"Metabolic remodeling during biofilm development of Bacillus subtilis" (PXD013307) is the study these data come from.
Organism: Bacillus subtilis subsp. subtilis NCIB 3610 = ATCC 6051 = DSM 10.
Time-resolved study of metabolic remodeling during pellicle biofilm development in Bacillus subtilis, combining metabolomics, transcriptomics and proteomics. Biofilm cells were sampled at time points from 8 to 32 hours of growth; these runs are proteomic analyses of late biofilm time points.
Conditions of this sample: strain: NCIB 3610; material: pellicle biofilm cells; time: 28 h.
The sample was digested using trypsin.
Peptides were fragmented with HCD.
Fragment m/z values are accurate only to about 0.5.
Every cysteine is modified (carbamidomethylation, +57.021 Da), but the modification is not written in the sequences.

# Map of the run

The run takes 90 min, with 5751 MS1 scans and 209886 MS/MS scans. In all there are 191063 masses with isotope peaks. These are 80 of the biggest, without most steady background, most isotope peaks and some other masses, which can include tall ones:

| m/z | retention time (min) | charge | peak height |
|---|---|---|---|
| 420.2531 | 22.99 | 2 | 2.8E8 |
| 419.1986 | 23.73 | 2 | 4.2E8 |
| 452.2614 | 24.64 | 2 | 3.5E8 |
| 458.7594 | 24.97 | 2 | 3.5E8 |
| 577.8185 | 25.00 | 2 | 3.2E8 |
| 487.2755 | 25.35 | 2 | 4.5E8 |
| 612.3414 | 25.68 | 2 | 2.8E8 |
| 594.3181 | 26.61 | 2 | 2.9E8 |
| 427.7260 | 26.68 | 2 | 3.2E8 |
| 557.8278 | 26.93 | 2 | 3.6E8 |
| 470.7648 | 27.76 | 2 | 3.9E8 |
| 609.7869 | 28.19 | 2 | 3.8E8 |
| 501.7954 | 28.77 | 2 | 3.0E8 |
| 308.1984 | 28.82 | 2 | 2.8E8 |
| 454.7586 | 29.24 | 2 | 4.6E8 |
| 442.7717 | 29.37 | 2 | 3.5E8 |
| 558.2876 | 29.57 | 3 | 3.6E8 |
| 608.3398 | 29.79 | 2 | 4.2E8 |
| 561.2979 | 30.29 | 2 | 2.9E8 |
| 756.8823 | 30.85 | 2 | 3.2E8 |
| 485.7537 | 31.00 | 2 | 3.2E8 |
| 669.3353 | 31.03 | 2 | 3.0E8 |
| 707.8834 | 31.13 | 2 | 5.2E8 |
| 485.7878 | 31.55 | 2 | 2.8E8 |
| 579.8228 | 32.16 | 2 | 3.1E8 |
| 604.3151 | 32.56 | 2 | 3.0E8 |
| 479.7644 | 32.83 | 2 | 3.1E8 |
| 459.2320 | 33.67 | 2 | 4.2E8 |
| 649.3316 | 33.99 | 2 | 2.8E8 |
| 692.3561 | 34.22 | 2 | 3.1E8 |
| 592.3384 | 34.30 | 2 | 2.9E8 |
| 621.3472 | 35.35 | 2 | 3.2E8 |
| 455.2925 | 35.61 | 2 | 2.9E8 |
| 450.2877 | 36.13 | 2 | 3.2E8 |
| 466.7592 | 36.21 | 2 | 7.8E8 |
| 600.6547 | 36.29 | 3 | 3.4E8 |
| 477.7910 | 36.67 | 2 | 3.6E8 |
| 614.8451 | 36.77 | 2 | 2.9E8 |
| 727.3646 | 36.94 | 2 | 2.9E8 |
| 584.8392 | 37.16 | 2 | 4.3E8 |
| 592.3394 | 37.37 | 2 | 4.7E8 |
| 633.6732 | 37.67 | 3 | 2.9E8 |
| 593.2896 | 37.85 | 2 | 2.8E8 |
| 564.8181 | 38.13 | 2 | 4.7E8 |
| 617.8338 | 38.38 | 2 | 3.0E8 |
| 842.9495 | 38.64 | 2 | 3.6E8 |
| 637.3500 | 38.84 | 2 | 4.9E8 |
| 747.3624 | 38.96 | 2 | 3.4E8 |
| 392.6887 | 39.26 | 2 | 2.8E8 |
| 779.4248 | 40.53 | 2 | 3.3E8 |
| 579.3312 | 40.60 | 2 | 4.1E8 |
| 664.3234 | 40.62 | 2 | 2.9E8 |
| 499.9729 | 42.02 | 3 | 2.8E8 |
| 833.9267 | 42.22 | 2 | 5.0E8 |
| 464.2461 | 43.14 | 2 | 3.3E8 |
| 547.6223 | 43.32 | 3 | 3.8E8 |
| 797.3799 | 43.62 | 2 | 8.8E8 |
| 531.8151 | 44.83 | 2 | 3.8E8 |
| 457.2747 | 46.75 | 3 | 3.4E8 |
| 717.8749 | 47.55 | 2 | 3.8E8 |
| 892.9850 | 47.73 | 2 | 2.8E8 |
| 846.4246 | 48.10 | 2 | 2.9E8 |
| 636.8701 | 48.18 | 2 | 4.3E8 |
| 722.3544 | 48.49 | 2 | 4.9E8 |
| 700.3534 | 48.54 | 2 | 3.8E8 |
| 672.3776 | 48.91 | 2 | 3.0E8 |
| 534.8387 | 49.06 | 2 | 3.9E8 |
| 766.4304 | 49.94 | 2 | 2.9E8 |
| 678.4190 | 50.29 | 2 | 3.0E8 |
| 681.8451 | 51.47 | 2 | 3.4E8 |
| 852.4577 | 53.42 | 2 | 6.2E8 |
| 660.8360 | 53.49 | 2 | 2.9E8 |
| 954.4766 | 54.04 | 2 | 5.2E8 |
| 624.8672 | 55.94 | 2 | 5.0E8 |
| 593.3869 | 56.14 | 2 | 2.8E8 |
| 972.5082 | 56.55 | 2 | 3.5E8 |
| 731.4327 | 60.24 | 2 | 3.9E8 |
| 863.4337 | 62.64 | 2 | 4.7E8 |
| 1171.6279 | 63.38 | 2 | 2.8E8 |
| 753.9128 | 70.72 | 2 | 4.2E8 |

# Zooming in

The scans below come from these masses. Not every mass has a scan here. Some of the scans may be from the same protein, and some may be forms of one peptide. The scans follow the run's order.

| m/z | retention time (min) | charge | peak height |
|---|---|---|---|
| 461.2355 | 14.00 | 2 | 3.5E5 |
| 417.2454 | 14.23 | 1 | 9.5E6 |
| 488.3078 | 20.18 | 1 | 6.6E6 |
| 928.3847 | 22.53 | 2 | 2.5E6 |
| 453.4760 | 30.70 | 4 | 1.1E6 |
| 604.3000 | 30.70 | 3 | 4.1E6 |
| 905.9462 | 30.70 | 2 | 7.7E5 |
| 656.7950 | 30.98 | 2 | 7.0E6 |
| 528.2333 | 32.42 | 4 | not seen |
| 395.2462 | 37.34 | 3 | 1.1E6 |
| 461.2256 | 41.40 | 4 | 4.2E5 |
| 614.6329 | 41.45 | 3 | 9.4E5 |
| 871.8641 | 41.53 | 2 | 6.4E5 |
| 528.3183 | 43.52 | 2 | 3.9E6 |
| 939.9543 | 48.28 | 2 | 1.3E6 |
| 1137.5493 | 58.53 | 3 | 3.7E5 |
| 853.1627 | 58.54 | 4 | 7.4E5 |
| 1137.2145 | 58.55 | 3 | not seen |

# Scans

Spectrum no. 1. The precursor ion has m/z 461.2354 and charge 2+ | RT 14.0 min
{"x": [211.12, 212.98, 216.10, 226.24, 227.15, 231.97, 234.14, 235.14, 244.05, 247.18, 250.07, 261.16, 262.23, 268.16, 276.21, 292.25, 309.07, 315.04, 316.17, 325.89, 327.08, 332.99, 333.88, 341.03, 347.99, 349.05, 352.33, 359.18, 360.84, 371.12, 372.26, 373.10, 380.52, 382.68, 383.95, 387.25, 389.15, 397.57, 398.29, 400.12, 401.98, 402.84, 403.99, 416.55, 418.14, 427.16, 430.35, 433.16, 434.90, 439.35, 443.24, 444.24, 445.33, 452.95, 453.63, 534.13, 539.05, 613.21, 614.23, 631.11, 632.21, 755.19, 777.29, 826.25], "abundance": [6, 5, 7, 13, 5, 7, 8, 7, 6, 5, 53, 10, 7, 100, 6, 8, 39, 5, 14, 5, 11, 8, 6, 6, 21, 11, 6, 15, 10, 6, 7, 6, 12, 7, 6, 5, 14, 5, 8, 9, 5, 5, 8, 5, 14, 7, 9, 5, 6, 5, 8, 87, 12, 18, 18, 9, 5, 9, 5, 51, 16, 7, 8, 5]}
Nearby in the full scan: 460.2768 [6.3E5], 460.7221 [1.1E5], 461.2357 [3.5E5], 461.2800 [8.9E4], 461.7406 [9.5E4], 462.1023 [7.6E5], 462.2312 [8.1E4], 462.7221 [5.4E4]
Proposed peptides: unassigned

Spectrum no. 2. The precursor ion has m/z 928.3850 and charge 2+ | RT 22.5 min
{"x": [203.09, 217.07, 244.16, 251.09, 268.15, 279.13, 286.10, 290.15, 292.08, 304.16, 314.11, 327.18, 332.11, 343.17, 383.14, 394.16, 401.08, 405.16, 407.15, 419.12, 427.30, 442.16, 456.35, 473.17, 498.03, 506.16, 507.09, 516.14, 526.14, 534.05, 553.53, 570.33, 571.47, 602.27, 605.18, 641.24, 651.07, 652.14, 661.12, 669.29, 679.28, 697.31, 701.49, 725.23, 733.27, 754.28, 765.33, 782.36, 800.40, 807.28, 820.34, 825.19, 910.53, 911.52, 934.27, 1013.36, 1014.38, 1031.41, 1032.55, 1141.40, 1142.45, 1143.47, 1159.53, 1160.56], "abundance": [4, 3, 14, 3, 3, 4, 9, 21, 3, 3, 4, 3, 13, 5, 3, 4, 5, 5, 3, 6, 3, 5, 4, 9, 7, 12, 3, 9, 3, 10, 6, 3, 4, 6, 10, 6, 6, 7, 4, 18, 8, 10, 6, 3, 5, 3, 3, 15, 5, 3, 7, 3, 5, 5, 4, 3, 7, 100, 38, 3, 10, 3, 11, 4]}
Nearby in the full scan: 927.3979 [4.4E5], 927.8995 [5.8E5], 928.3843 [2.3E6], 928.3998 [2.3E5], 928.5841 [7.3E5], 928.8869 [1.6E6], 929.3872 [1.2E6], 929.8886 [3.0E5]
Proposed peptides:
1) DSTDDYQPNSQVTDDR, confident, 99%
Fragment matches: 203.09 b2, 286.10 b3-H2O, 290.15 y2, 304.16 b3, 401.08 b4-H2O, 405.16 y3, 419.12 b4, 506.16 y4, 507.09 y4 13C, 516.14 b5-H2O, 534.05 b5, 605.18 y5, 669.29 a6, 679.28 b6-H2O, 697.31 b6, 733.27 y6, 807.28 b7-H2O, 820.34 y7, 825.19 b7, 1013.36 y9-H2O, 1014.38 y9-NH3, 1031.41 y9, 1032.55 y9 13C, 1141.40 y10-H2O, 1142.45 y10-NH3, 1143.47 y10-NH3 13C, 1159.53 y10, 1160.56 y10 13C

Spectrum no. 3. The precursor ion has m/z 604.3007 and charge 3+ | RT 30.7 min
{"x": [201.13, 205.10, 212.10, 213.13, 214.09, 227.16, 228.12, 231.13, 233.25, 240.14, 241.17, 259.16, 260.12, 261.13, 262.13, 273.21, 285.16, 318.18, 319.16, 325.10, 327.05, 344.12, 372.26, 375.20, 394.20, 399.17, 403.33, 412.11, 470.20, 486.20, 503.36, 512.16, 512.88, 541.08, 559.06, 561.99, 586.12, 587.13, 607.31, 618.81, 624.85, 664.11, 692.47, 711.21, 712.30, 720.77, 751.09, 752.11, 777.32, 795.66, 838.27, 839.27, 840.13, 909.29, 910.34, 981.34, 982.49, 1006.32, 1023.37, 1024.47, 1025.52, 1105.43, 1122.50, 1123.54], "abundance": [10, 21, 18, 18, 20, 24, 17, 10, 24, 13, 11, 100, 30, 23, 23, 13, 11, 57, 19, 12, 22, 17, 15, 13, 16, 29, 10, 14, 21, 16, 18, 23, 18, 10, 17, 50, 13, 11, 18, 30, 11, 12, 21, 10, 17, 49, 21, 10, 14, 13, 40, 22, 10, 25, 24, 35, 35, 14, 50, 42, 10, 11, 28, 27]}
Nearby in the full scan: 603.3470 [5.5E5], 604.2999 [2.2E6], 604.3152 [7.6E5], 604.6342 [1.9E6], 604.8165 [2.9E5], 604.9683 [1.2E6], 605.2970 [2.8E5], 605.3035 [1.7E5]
Proposed peptides:
1) SGNLGFIVNASSGHAHDK, confident, 99%
Fragment matches: 231.13 a3, 259.16 b3, 372.26 b4, 399.17 y3, 412.11 b5-NH3, 470.20 y4, 512.16 y10^2, 561.99 y11^2, 607.31 y5, 664.11 y6, 720.77 y14^2, 777.32 y15^2, 838.27 y8, 839.27 y8 13C, 909.29 y9, 1023.37 y10, 1024.47 y10 13C, 1122.50 y11

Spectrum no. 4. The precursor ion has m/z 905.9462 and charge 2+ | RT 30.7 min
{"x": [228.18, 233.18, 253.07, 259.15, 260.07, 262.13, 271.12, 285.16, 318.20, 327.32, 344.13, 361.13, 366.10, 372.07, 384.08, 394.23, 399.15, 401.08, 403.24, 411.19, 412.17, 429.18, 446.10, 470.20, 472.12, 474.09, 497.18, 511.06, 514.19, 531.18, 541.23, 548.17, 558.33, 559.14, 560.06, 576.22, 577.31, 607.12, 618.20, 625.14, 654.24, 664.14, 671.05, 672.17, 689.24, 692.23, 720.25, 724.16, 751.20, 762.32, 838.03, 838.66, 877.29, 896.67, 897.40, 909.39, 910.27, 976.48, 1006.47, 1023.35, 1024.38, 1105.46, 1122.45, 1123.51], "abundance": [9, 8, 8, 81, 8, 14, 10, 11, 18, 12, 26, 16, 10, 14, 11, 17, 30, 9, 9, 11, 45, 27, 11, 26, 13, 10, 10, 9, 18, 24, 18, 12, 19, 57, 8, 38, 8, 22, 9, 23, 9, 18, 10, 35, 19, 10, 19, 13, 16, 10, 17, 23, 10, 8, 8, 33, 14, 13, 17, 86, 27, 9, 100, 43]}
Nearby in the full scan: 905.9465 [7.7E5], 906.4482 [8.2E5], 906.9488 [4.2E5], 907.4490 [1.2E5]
The same neutral mass as scan 3, in a different charge state and at about the same time. Recurring here: scan 3's b4, y3, y4, y5, y6, y9, y10 and y11.
Proposed peptides:
1) SGNLGFIVNASSGHAHDK, confident, 99%
Fragment matches: 259.15 b3, 262.13 y2, 344.13 a4, 372.07 b4, 399.15 y3, 401.08 a5, 411.19 b5-H2O, 412.17 b5-NH3, 429.18 b5, 470.20 y4, 548.17 a6, 559.14 b6-NH3, 560.06 b6-NH3 13C, 576.22 b6, 577.31 b6 13C, 607.12 y5, 664.14 y6, 689.24 b7, 751.20 y7, 909.39 y9, 910.27 y9 13C, 1023.35 y10, 1024.38 y10 13C, 1105.46 y11-NH3, 1122.45 y11, 1123.51 y11 13C

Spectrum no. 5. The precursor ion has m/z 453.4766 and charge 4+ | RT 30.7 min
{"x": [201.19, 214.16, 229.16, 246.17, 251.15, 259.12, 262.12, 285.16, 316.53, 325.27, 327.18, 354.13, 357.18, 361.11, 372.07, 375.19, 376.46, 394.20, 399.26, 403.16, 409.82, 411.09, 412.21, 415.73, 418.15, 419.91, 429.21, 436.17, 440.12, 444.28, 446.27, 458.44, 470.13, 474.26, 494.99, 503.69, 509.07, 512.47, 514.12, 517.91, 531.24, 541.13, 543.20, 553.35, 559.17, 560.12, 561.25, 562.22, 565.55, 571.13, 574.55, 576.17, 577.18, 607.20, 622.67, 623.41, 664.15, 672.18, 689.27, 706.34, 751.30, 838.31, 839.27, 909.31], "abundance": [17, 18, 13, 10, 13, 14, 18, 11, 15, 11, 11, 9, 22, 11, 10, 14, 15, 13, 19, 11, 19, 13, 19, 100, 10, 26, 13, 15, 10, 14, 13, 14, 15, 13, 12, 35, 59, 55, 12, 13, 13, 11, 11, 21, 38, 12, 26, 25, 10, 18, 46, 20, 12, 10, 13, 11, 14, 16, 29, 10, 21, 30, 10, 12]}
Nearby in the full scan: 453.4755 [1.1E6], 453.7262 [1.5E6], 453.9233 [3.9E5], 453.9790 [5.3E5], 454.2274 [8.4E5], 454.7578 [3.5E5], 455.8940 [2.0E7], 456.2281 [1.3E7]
Same neutral mass as scan 4, in a different charge state and at about the same time. The peaks in common include that scan's b6, b7, y2, y3, y4, y5, y7 and y9.
Proposed peptides:
1) SGNLGFIVNASSGHAHDK, confident, 99%
Fragment matches: 259.12 b3, 262.12 y2, 354.13 b4-H2O, 372.07 b4, 399.26 y3, 411.09 b5-H2O, 429.21 b5, 470.13 y4, 512.47 y10^2, 559.17 b6-NH3, 560.12 b6-NH3 13C, 574.55 b12^2, 576.17 b6, 607.20 y5, 689.27 b7, 751.30 y7, 838.31 y8, 839.27 y8 13C, 909.31 y9

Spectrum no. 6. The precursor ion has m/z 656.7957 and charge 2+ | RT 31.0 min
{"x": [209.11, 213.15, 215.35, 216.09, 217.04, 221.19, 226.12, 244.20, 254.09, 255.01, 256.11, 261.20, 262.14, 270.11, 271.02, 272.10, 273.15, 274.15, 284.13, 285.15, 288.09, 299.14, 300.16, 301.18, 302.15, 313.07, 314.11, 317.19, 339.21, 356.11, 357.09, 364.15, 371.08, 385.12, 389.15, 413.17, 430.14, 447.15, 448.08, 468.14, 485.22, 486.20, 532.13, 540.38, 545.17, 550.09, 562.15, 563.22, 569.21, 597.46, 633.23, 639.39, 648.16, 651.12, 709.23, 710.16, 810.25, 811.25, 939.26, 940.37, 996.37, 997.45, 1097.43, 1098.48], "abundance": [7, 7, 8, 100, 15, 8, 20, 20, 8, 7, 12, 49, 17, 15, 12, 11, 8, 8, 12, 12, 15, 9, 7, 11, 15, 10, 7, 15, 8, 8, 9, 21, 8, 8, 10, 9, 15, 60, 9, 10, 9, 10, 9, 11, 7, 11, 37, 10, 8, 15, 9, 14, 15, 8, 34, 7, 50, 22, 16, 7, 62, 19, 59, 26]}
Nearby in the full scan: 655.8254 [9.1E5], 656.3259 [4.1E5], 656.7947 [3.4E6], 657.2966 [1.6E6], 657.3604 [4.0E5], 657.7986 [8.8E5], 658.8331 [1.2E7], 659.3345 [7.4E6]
Proposed peptides:
1) TNTGETFDWNK, confident, 99%
Fragment matches: 216.09 b2, 261.20 y2, 299.14 b3-H2O, 317.19 b3, 356.11 b4-H2O, 357.09 b4-NH3, 430.14 y3-NH3, 447.15 y3, 448.08 y3 13C, 485.22 b5-H2O, 486.20 b5-NH3, 545.17 y4-NH3, 562.15 y4, 563.22 y4 13C, 709.23 y5, 710.16 y5 13C, 810.25 y6, 811.25 y6 13C, 939.26 y7, 940.37 y7 13C, 996.37 y8, 997.45 y8 13C, 1097.43 y9, 1098.48 y9 13C

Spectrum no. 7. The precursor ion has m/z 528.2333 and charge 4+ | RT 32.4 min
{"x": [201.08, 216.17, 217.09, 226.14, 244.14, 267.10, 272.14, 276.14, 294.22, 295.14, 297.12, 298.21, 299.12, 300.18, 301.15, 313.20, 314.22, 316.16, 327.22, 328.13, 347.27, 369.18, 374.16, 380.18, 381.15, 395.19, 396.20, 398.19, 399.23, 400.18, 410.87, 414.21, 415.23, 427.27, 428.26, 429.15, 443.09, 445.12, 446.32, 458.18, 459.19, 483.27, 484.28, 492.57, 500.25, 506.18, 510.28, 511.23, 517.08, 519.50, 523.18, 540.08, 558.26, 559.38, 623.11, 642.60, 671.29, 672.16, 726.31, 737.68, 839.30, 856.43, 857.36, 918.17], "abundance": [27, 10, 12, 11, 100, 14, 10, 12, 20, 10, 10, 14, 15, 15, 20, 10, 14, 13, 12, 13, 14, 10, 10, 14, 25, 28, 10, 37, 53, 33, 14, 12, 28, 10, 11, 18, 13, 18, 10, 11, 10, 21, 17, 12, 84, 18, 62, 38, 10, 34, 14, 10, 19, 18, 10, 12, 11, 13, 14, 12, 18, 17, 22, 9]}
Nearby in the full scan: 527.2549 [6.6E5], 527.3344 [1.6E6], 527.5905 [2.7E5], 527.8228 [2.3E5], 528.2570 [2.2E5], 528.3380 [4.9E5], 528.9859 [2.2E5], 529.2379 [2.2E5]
Proposed peptides: no reliable match

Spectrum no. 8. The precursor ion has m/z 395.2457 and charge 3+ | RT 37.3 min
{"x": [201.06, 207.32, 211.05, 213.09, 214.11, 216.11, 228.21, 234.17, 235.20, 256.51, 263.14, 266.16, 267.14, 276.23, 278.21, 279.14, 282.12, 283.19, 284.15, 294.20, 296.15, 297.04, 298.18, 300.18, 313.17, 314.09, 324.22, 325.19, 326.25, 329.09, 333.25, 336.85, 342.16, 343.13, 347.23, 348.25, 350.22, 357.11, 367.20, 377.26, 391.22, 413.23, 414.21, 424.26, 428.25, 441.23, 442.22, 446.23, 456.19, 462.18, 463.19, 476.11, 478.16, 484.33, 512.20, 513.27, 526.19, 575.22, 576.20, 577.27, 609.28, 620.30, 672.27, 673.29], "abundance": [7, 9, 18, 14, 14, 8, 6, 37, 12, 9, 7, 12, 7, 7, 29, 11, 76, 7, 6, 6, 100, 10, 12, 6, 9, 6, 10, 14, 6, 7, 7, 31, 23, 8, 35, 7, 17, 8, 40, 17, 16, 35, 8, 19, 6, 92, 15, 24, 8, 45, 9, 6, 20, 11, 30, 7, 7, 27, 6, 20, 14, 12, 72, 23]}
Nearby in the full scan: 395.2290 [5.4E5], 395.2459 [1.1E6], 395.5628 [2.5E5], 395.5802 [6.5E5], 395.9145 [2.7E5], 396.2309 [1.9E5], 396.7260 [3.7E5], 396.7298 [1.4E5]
Proposed peptides:
1) KVNVAPIALMK, confident, 99%
Fragment matches: 211.05 b2-NH3, 228.21 b2, 256.51 b5^2, 278.21 y2, 324.22 b3-H2O, 336.85 y6^2, 342.16 b3, 391.22 y3, 441.23 b4, 442.22 b4 13C, 462.18 y4, 463.19 y4 13C, 512.20 b5, 513.27 b5 13C, 575.22 y5, 576.20 y5 13C, 609.28 b6, 672.27 y6, 673.29 y6 13C

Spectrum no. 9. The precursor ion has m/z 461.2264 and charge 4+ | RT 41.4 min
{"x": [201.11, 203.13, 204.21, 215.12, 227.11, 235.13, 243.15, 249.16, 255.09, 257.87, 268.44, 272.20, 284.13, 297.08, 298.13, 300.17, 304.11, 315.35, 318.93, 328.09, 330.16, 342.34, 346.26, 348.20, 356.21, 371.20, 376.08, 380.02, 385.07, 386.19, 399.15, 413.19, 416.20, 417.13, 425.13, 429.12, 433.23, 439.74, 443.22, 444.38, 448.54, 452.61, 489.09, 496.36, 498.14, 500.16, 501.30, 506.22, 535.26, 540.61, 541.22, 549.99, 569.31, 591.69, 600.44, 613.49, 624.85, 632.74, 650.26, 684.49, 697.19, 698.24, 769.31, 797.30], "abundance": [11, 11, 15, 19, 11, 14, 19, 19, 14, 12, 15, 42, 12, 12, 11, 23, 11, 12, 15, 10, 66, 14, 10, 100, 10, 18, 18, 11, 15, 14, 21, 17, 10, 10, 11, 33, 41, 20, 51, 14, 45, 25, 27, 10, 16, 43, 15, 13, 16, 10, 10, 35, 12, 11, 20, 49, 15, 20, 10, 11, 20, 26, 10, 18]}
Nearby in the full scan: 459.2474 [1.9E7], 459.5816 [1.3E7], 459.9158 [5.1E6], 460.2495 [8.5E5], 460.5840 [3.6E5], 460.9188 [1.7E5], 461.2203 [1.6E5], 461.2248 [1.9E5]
Proposed peptides:
1) WIEITTSDVFDHNHK, confident, 99%
Fragment matches: 272.20 a2, 284.13 y2, 300.17 b2, 416.20 b7^2, 429.12 b3, 448.54 y7^2, 506.22 y8^2, 535.26 y4, 549.99 y9^2, 600.44 y10^2, 650.26 y5, 797.30 y6

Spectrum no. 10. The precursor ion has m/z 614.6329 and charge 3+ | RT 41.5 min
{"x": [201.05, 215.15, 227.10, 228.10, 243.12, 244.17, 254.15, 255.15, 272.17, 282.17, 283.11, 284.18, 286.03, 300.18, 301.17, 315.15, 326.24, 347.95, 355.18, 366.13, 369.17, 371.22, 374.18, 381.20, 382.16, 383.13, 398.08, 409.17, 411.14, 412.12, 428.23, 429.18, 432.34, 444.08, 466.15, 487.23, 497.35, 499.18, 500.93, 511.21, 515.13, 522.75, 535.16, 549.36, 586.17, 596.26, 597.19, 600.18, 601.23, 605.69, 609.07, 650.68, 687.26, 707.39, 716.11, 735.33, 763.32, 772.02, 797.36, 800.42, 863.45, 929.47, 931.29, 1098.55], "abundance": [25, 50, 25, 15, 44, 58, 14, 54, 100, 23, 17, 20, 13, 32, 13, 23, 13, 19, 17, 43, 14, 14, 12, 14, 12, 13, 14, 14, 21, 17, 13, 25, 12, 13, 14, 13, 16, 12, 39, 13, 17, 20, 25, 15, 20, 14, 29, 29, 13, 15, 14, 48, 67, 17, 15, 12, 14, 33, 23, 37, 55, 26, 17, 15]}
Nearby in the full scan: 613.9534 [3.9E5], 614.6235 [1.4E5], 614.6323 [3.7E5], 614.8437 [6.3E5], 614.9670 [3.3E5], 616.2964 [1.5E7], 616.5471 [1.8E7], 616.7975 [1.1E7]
The same neutral mass as scan 9, at another charge and at about the same time. The peaks in common include that scan's b2, b3, y2, y4, y6 and y10^2.
Proposed peptides:
1) WIEITTSDVFDHNHK, confident, 99%
Fragment matches: 215.15 b3^2, 272.17 a2, 282.17 b2-H2O, 284.18 y2, 300.18 b2, 381.20 y3-NH3, 398.08 y3, 429.18 b3, 535.16 y4, 600.18 y10^2, 650.68 y11^2, 707.39 y12^2, 772.02 y13^2, 797.36 y6, 1098.55 y9

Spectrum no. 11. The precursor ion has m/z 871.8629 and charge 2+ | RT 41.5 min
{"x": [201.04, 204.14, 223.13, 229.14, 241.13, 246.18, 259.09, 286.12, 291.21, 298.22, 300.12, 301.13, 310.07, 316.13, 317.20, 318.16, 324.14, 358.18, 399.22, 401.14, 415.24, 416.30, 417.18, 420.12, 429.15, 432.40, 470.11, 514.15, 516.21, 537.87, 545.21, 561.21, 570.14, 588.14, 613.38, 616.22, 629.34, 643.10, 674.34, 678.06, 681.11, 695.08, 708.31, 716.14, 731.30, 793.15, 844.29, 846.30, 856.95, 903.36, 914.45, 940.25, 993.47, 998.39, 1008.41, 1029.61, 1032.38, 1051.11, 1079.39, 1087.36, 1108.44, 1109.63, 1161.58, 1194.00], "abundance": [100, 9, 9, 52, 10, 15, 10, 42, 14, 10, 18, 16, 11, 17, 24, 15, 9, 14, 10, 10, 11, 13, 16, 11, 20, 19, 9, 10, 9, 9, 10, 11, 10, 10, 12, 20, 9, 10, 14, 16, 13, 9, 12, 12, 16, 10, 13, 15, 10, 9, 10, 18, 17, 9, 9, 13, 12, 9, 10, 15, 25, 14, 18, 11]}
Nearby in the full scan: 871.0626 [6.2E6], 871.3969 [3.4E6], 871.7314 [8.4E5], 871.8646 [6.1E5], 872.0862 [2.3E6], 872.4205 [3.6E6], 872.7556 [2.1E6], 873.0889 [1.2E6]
Proposed peptides:
1) YSNGSFFFDEEESGK, probable, 90%
Fragment matches: 204.14 y2, 223.13 a2, 291.21 y3, 420.12 y4, 678.06 y6, 793.15 y7, 940.25 y8, 1087.36 y9

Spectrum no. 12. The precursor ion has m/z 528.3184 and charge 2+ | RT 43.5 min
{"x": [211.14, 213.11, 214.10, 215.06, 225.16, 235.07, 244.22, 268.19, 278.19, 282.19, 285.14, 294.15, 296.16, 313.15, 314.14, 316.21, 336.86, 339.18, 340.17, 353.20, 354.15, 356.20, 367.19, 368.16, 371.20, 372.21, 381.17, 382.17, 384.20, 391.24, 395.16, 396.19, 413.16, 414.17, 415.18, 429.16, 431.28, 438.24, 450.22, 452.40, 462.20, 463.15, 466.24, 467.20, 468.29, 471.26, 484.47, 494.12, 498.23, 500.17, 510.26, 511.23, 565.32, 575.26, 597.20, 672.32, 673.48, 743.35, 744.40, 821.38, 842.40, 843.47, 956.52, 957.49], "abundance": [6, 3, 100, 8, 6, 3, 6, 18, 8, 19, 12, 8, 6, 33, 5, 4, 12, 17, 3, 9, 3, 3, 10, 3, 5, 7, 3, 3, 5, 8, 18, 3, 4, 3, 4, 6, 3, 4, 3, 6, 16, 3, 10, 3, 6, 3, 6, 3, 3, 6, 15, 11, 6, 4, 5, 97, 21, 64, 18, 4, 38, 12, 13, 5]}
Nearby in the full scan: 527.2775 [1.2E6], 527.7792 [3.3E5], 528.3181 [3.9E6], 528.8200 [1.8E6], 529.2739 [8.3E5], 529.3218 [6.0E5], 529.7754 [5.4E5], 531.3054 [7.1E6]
Compared with scan 8, the neutral mass is about 128.09 Da lighter. The peaks in common include scan 8's y2, y3, y4, y5, y6 and y6^2. Shifted by that mass: that scan's b3 to 214.10 (b2 here), b4 to 313.15 (b3 here), b5 to 384.20 (b4 here).
Proposed peptides:
1) VNVAPIALMK, confident, 99%
Fragment matches: 214.10 b2, 278.19 y2, 285.14 a3, 296.16 b3-NH3, 313.15 b3, 336.86 y6^2, 356.20 a4, 367.19 b4-NH3, 368.16 b4-NH3 13C, 372.21 y7^2, 384.20 b4, 391.24 y3, 462.20 y4, 575.26 y5, 672.32 y6, 673.48 y6 13C, 743.35 y7, 744.40 y7 13C, 842.40 y8, 843.47 y8 13C, 956.52 y9, 957.49 y9 13C

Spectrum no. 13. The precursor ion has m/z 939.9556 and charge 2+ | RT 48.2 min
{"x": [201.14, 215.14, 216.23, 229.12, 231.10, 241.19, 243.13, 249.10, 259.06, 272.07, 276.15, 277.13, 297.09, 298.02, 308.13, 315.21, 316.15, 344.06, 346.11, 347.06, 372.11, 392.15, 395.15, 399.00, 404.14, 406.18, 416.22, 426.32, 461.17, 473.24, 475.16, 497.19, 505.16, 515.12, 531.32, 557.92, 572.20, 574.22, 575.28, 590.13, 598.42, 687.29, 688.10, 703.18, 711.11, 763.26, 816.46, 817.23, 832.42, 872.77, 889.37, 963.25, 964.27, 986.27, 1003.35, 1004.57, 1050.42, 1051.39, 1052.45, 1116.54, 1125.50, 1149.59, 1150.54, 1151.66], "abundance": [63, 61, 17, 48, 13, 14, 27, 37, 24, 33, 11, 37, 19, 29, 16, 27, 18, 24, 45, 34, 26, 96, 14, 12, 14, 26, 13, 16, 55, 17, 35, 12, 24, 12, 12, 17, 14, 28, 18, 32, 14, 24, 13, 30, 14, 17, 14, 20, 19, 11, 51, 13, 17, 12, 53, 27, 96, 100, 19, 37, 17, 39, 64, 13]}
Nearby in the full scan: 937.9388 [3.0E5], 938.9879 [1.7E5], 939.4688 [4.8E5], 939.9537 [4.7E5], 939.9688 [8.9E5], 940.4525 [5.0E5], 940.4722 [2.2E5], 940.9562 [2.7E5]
Proposed peptides:
1) DIYLEELNGELEGGAEK, confident, 99%
Fragment matches: 201.14 a2, 229.12 b2, 259.06 y2-NH3, 276.15 y2, 392.15 b3, 404.14 y4, 461.17 y5, 505.16 b4, 572.20 y6-H2O, 590.13 y6, 703.18 y7, 763.26 b6, 832.42 y8, 889.37 y9, 1003.35 y10, 1116.54 y11

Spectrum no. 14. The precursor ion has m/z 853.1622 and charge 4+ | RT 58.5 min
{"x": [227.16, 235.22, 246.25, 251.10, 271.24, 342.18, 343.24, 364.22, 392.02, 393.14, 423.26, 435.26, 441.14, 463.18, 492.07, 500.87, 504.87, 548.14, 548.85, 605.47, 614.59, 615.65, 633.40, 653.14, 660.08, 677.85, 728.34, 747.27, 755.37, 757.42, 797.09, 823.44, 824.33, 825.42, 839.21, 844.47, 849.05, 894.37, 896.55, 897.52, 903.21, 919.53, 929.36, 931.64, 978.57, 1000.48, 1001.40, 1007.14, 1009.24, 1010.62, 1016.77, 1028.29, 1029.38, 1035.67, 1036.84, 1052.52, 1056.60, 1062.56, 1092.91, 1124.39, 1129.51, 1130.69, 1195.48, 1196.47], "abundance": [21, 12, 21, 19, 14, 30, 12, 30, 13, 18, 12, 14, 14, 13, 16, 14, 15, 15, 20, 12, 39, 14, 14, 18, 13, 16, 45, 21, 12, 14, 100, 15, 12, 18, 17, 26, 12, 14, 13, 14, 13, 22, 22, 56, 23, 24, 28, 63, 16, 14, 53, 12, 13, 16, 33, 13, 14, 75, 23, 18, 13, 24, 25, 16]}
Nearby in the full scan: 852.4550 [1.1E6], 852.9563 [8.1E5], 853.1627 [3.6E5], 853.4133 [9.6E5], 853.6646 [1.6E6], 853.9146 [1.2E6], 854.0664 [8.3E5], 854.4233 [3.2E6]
Proposed peptides:
1) LIHLRPDYSMIDYFHELTHDEEFDFVK, confident, 99%
Fragment matches: 227.16 b2, 246.25 y2, 364.22 b3, 393.14 y3, 423.26 b7^2, 504.87 b8^2, 633.40 b5, 728.34 b12^2, 823.44 y13^2, 894.37 y21^3, 978.57 y15^2 or y23^3, 1028.29 y8

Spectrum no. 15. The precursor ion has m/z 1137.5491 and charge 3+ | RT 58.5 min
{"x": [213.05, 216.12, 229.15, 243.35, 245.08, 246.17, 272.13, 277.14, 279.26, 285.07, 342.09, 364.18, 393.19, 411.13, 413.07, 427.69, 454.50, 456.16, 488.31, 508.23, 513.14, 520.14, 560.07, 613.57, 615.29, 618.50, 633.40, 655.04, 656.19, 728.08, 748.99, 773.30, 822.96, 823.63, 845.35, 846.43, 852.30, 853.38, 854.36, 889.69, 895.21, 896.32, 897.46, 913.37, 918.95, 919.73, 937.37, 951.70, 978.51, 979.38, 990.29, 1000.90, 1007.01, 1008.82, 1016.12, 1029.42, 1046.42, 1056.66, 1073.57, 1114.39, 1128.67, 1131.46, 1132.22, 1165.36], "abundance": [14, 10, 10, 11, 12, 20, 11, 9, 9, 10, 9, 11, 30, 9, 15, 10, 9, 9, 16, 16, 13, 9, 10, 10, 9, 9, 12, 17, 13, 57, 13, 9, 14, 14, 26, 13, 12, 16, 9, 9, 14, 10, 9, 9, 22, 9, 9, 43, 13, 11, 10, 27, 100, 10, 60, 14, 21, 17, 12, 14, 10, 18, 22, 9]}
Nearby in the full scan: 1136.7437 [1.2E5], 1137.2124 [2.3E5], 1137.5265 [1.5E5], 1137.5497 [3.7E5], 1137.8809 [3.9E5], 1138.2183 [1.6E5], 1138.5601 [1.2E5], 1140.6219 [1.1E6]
Proposed peptides:
1) LIHLRPDYSMIDYFHELTHDEEFDFVK as its M+1 isotope, probable, 85%
2) another sequence or form, unlikely, 15%
Fragment matches: 229.15 y2-NH3, 246.17 y2, 364.18 b3, 393.19 y3, 508.23 y4, 633.40 b5, 728.08 b12^2, 823.63 y13^2, 845.35 b7, 846.43 b7 13C, 913.37 y7, 951.70 b15^2, 978.51 y15^2 or y23^3, 1007.01 b16-H2O^2, 1016.12 b16^2, 1131.46 precursor-H2O^3, 1165.36 y9

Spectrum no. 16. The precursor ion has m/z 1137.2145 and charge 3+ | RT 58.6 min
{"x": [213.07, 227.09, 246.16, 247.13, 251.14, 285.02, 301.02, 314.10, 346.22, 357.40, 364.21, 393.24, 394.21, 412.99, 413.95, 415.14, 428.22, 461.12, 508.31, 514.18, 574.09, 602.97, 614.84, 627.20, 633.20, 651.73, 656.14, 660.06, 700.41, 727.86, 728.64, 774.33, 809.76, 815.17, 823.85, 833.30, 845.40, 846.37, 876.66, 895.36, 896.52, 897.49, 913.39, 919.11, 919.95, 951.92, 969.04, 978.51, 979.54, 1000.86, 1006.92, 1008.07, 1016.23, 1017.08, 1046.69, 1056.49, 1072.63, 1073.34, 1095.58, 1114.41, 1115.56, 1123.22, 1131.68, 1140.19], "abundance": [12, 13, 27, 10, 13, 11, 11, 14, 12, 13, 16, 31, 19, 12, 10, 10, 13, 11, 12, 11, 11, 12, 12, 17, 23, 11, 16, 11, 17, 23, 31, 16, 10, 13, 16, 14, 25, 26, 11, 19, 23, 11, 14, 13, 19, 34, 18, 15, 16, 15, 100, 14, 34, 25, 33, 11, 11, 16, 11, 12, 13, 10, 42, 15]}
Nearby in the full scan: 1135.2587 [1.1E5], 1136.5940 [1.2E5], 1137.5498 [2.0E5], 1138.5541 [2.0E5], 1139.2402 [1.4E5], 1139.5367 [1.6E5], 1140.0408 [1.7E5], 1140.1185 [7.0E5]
Same neutral mass as scan 14, at another charge and at about the same time. The peaks in common include that scan's b2, b3, b12^2, y2, y3 and y13^2.
Proposed peptides:
1) LIHLRPDYSMIDYFHELTHDEEFDFVK, confident, 99%
Fragment matches: 227.09 b2, 246.16 y2, 346.22 b3-H2O, 364.21 b3, 393.24 y3, 508.31 y4, 727.86 b12^2, 728.64 y17^3, 823.85 y13^2, 845.40 b7, 895.36 y7-H2O, 913.39 y7, 951.92 b15^2, 978.51 y15^2 or y23^3, 1006.92 b16-H2O^2 or b24^3, 1016.23 b16^2 or y24^3, 1072.63 b17^2, 1095.58 b9, 1123.22 b18^2

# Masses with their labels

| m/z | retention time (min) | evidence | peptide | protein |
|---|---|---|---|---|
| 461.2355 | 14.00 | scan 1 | unknown | - |
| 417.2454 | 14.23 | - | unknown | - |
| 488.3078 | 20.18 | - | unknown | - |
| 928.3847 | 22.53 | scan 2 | DSTDDYQPNSQVTDDR | ydhF |
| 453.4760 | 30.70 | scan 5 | SGNLGFIVNASSGHAHDK | ydhF |
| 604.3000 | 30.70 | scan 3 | SGNLGFIVNASSGHAHDK | ydhF |
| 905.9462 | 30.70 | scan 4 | SGNLGFIVNASSGHAHDK | ydhF |
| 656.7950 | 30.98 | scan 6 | TNTGETFDWNK | ydhF |
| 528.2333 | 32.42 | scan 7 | unknown | - |
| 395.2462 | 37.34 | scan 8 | KVNVAPIALMK | ydhF |
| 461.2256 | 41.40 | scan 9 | WIEITTSDVFDHNHK | ydhF |
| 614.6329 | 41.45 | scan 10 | WIEITTSDVFDHNHK | ydhF |
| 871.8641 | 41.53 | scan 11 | YSNGSFFFDEEESGK | parC |
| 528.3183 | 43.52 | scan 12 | VNVAPIALMK | ydhF |
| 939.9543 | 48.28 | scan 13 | DIYLEELNGELEGGAEK | ydhF |
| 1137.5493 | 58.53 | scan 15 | LIHLRPDYSMIDYFHELTHDEEFDFVK as its M+1 isotope | ydhF |
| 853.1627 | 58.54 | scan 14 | LIHLRPDYSMIDYFHELTHDEEFDFVK | ydhF |
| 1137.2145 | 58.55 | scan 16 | LIHLRPDYSMIDYFHELTHDEEFDFVK | ydhF |

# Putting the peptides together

- Scans 2, 3, 4, 5, 6, 8, 9, 10, 12, 13, 14, 15 and 16: 8 peptides of Uncharacterized protein YdhF (ydhF, O05497). These scans cover residues 46-61, 103-129, 141-197 and 210-224 of its 236 residues.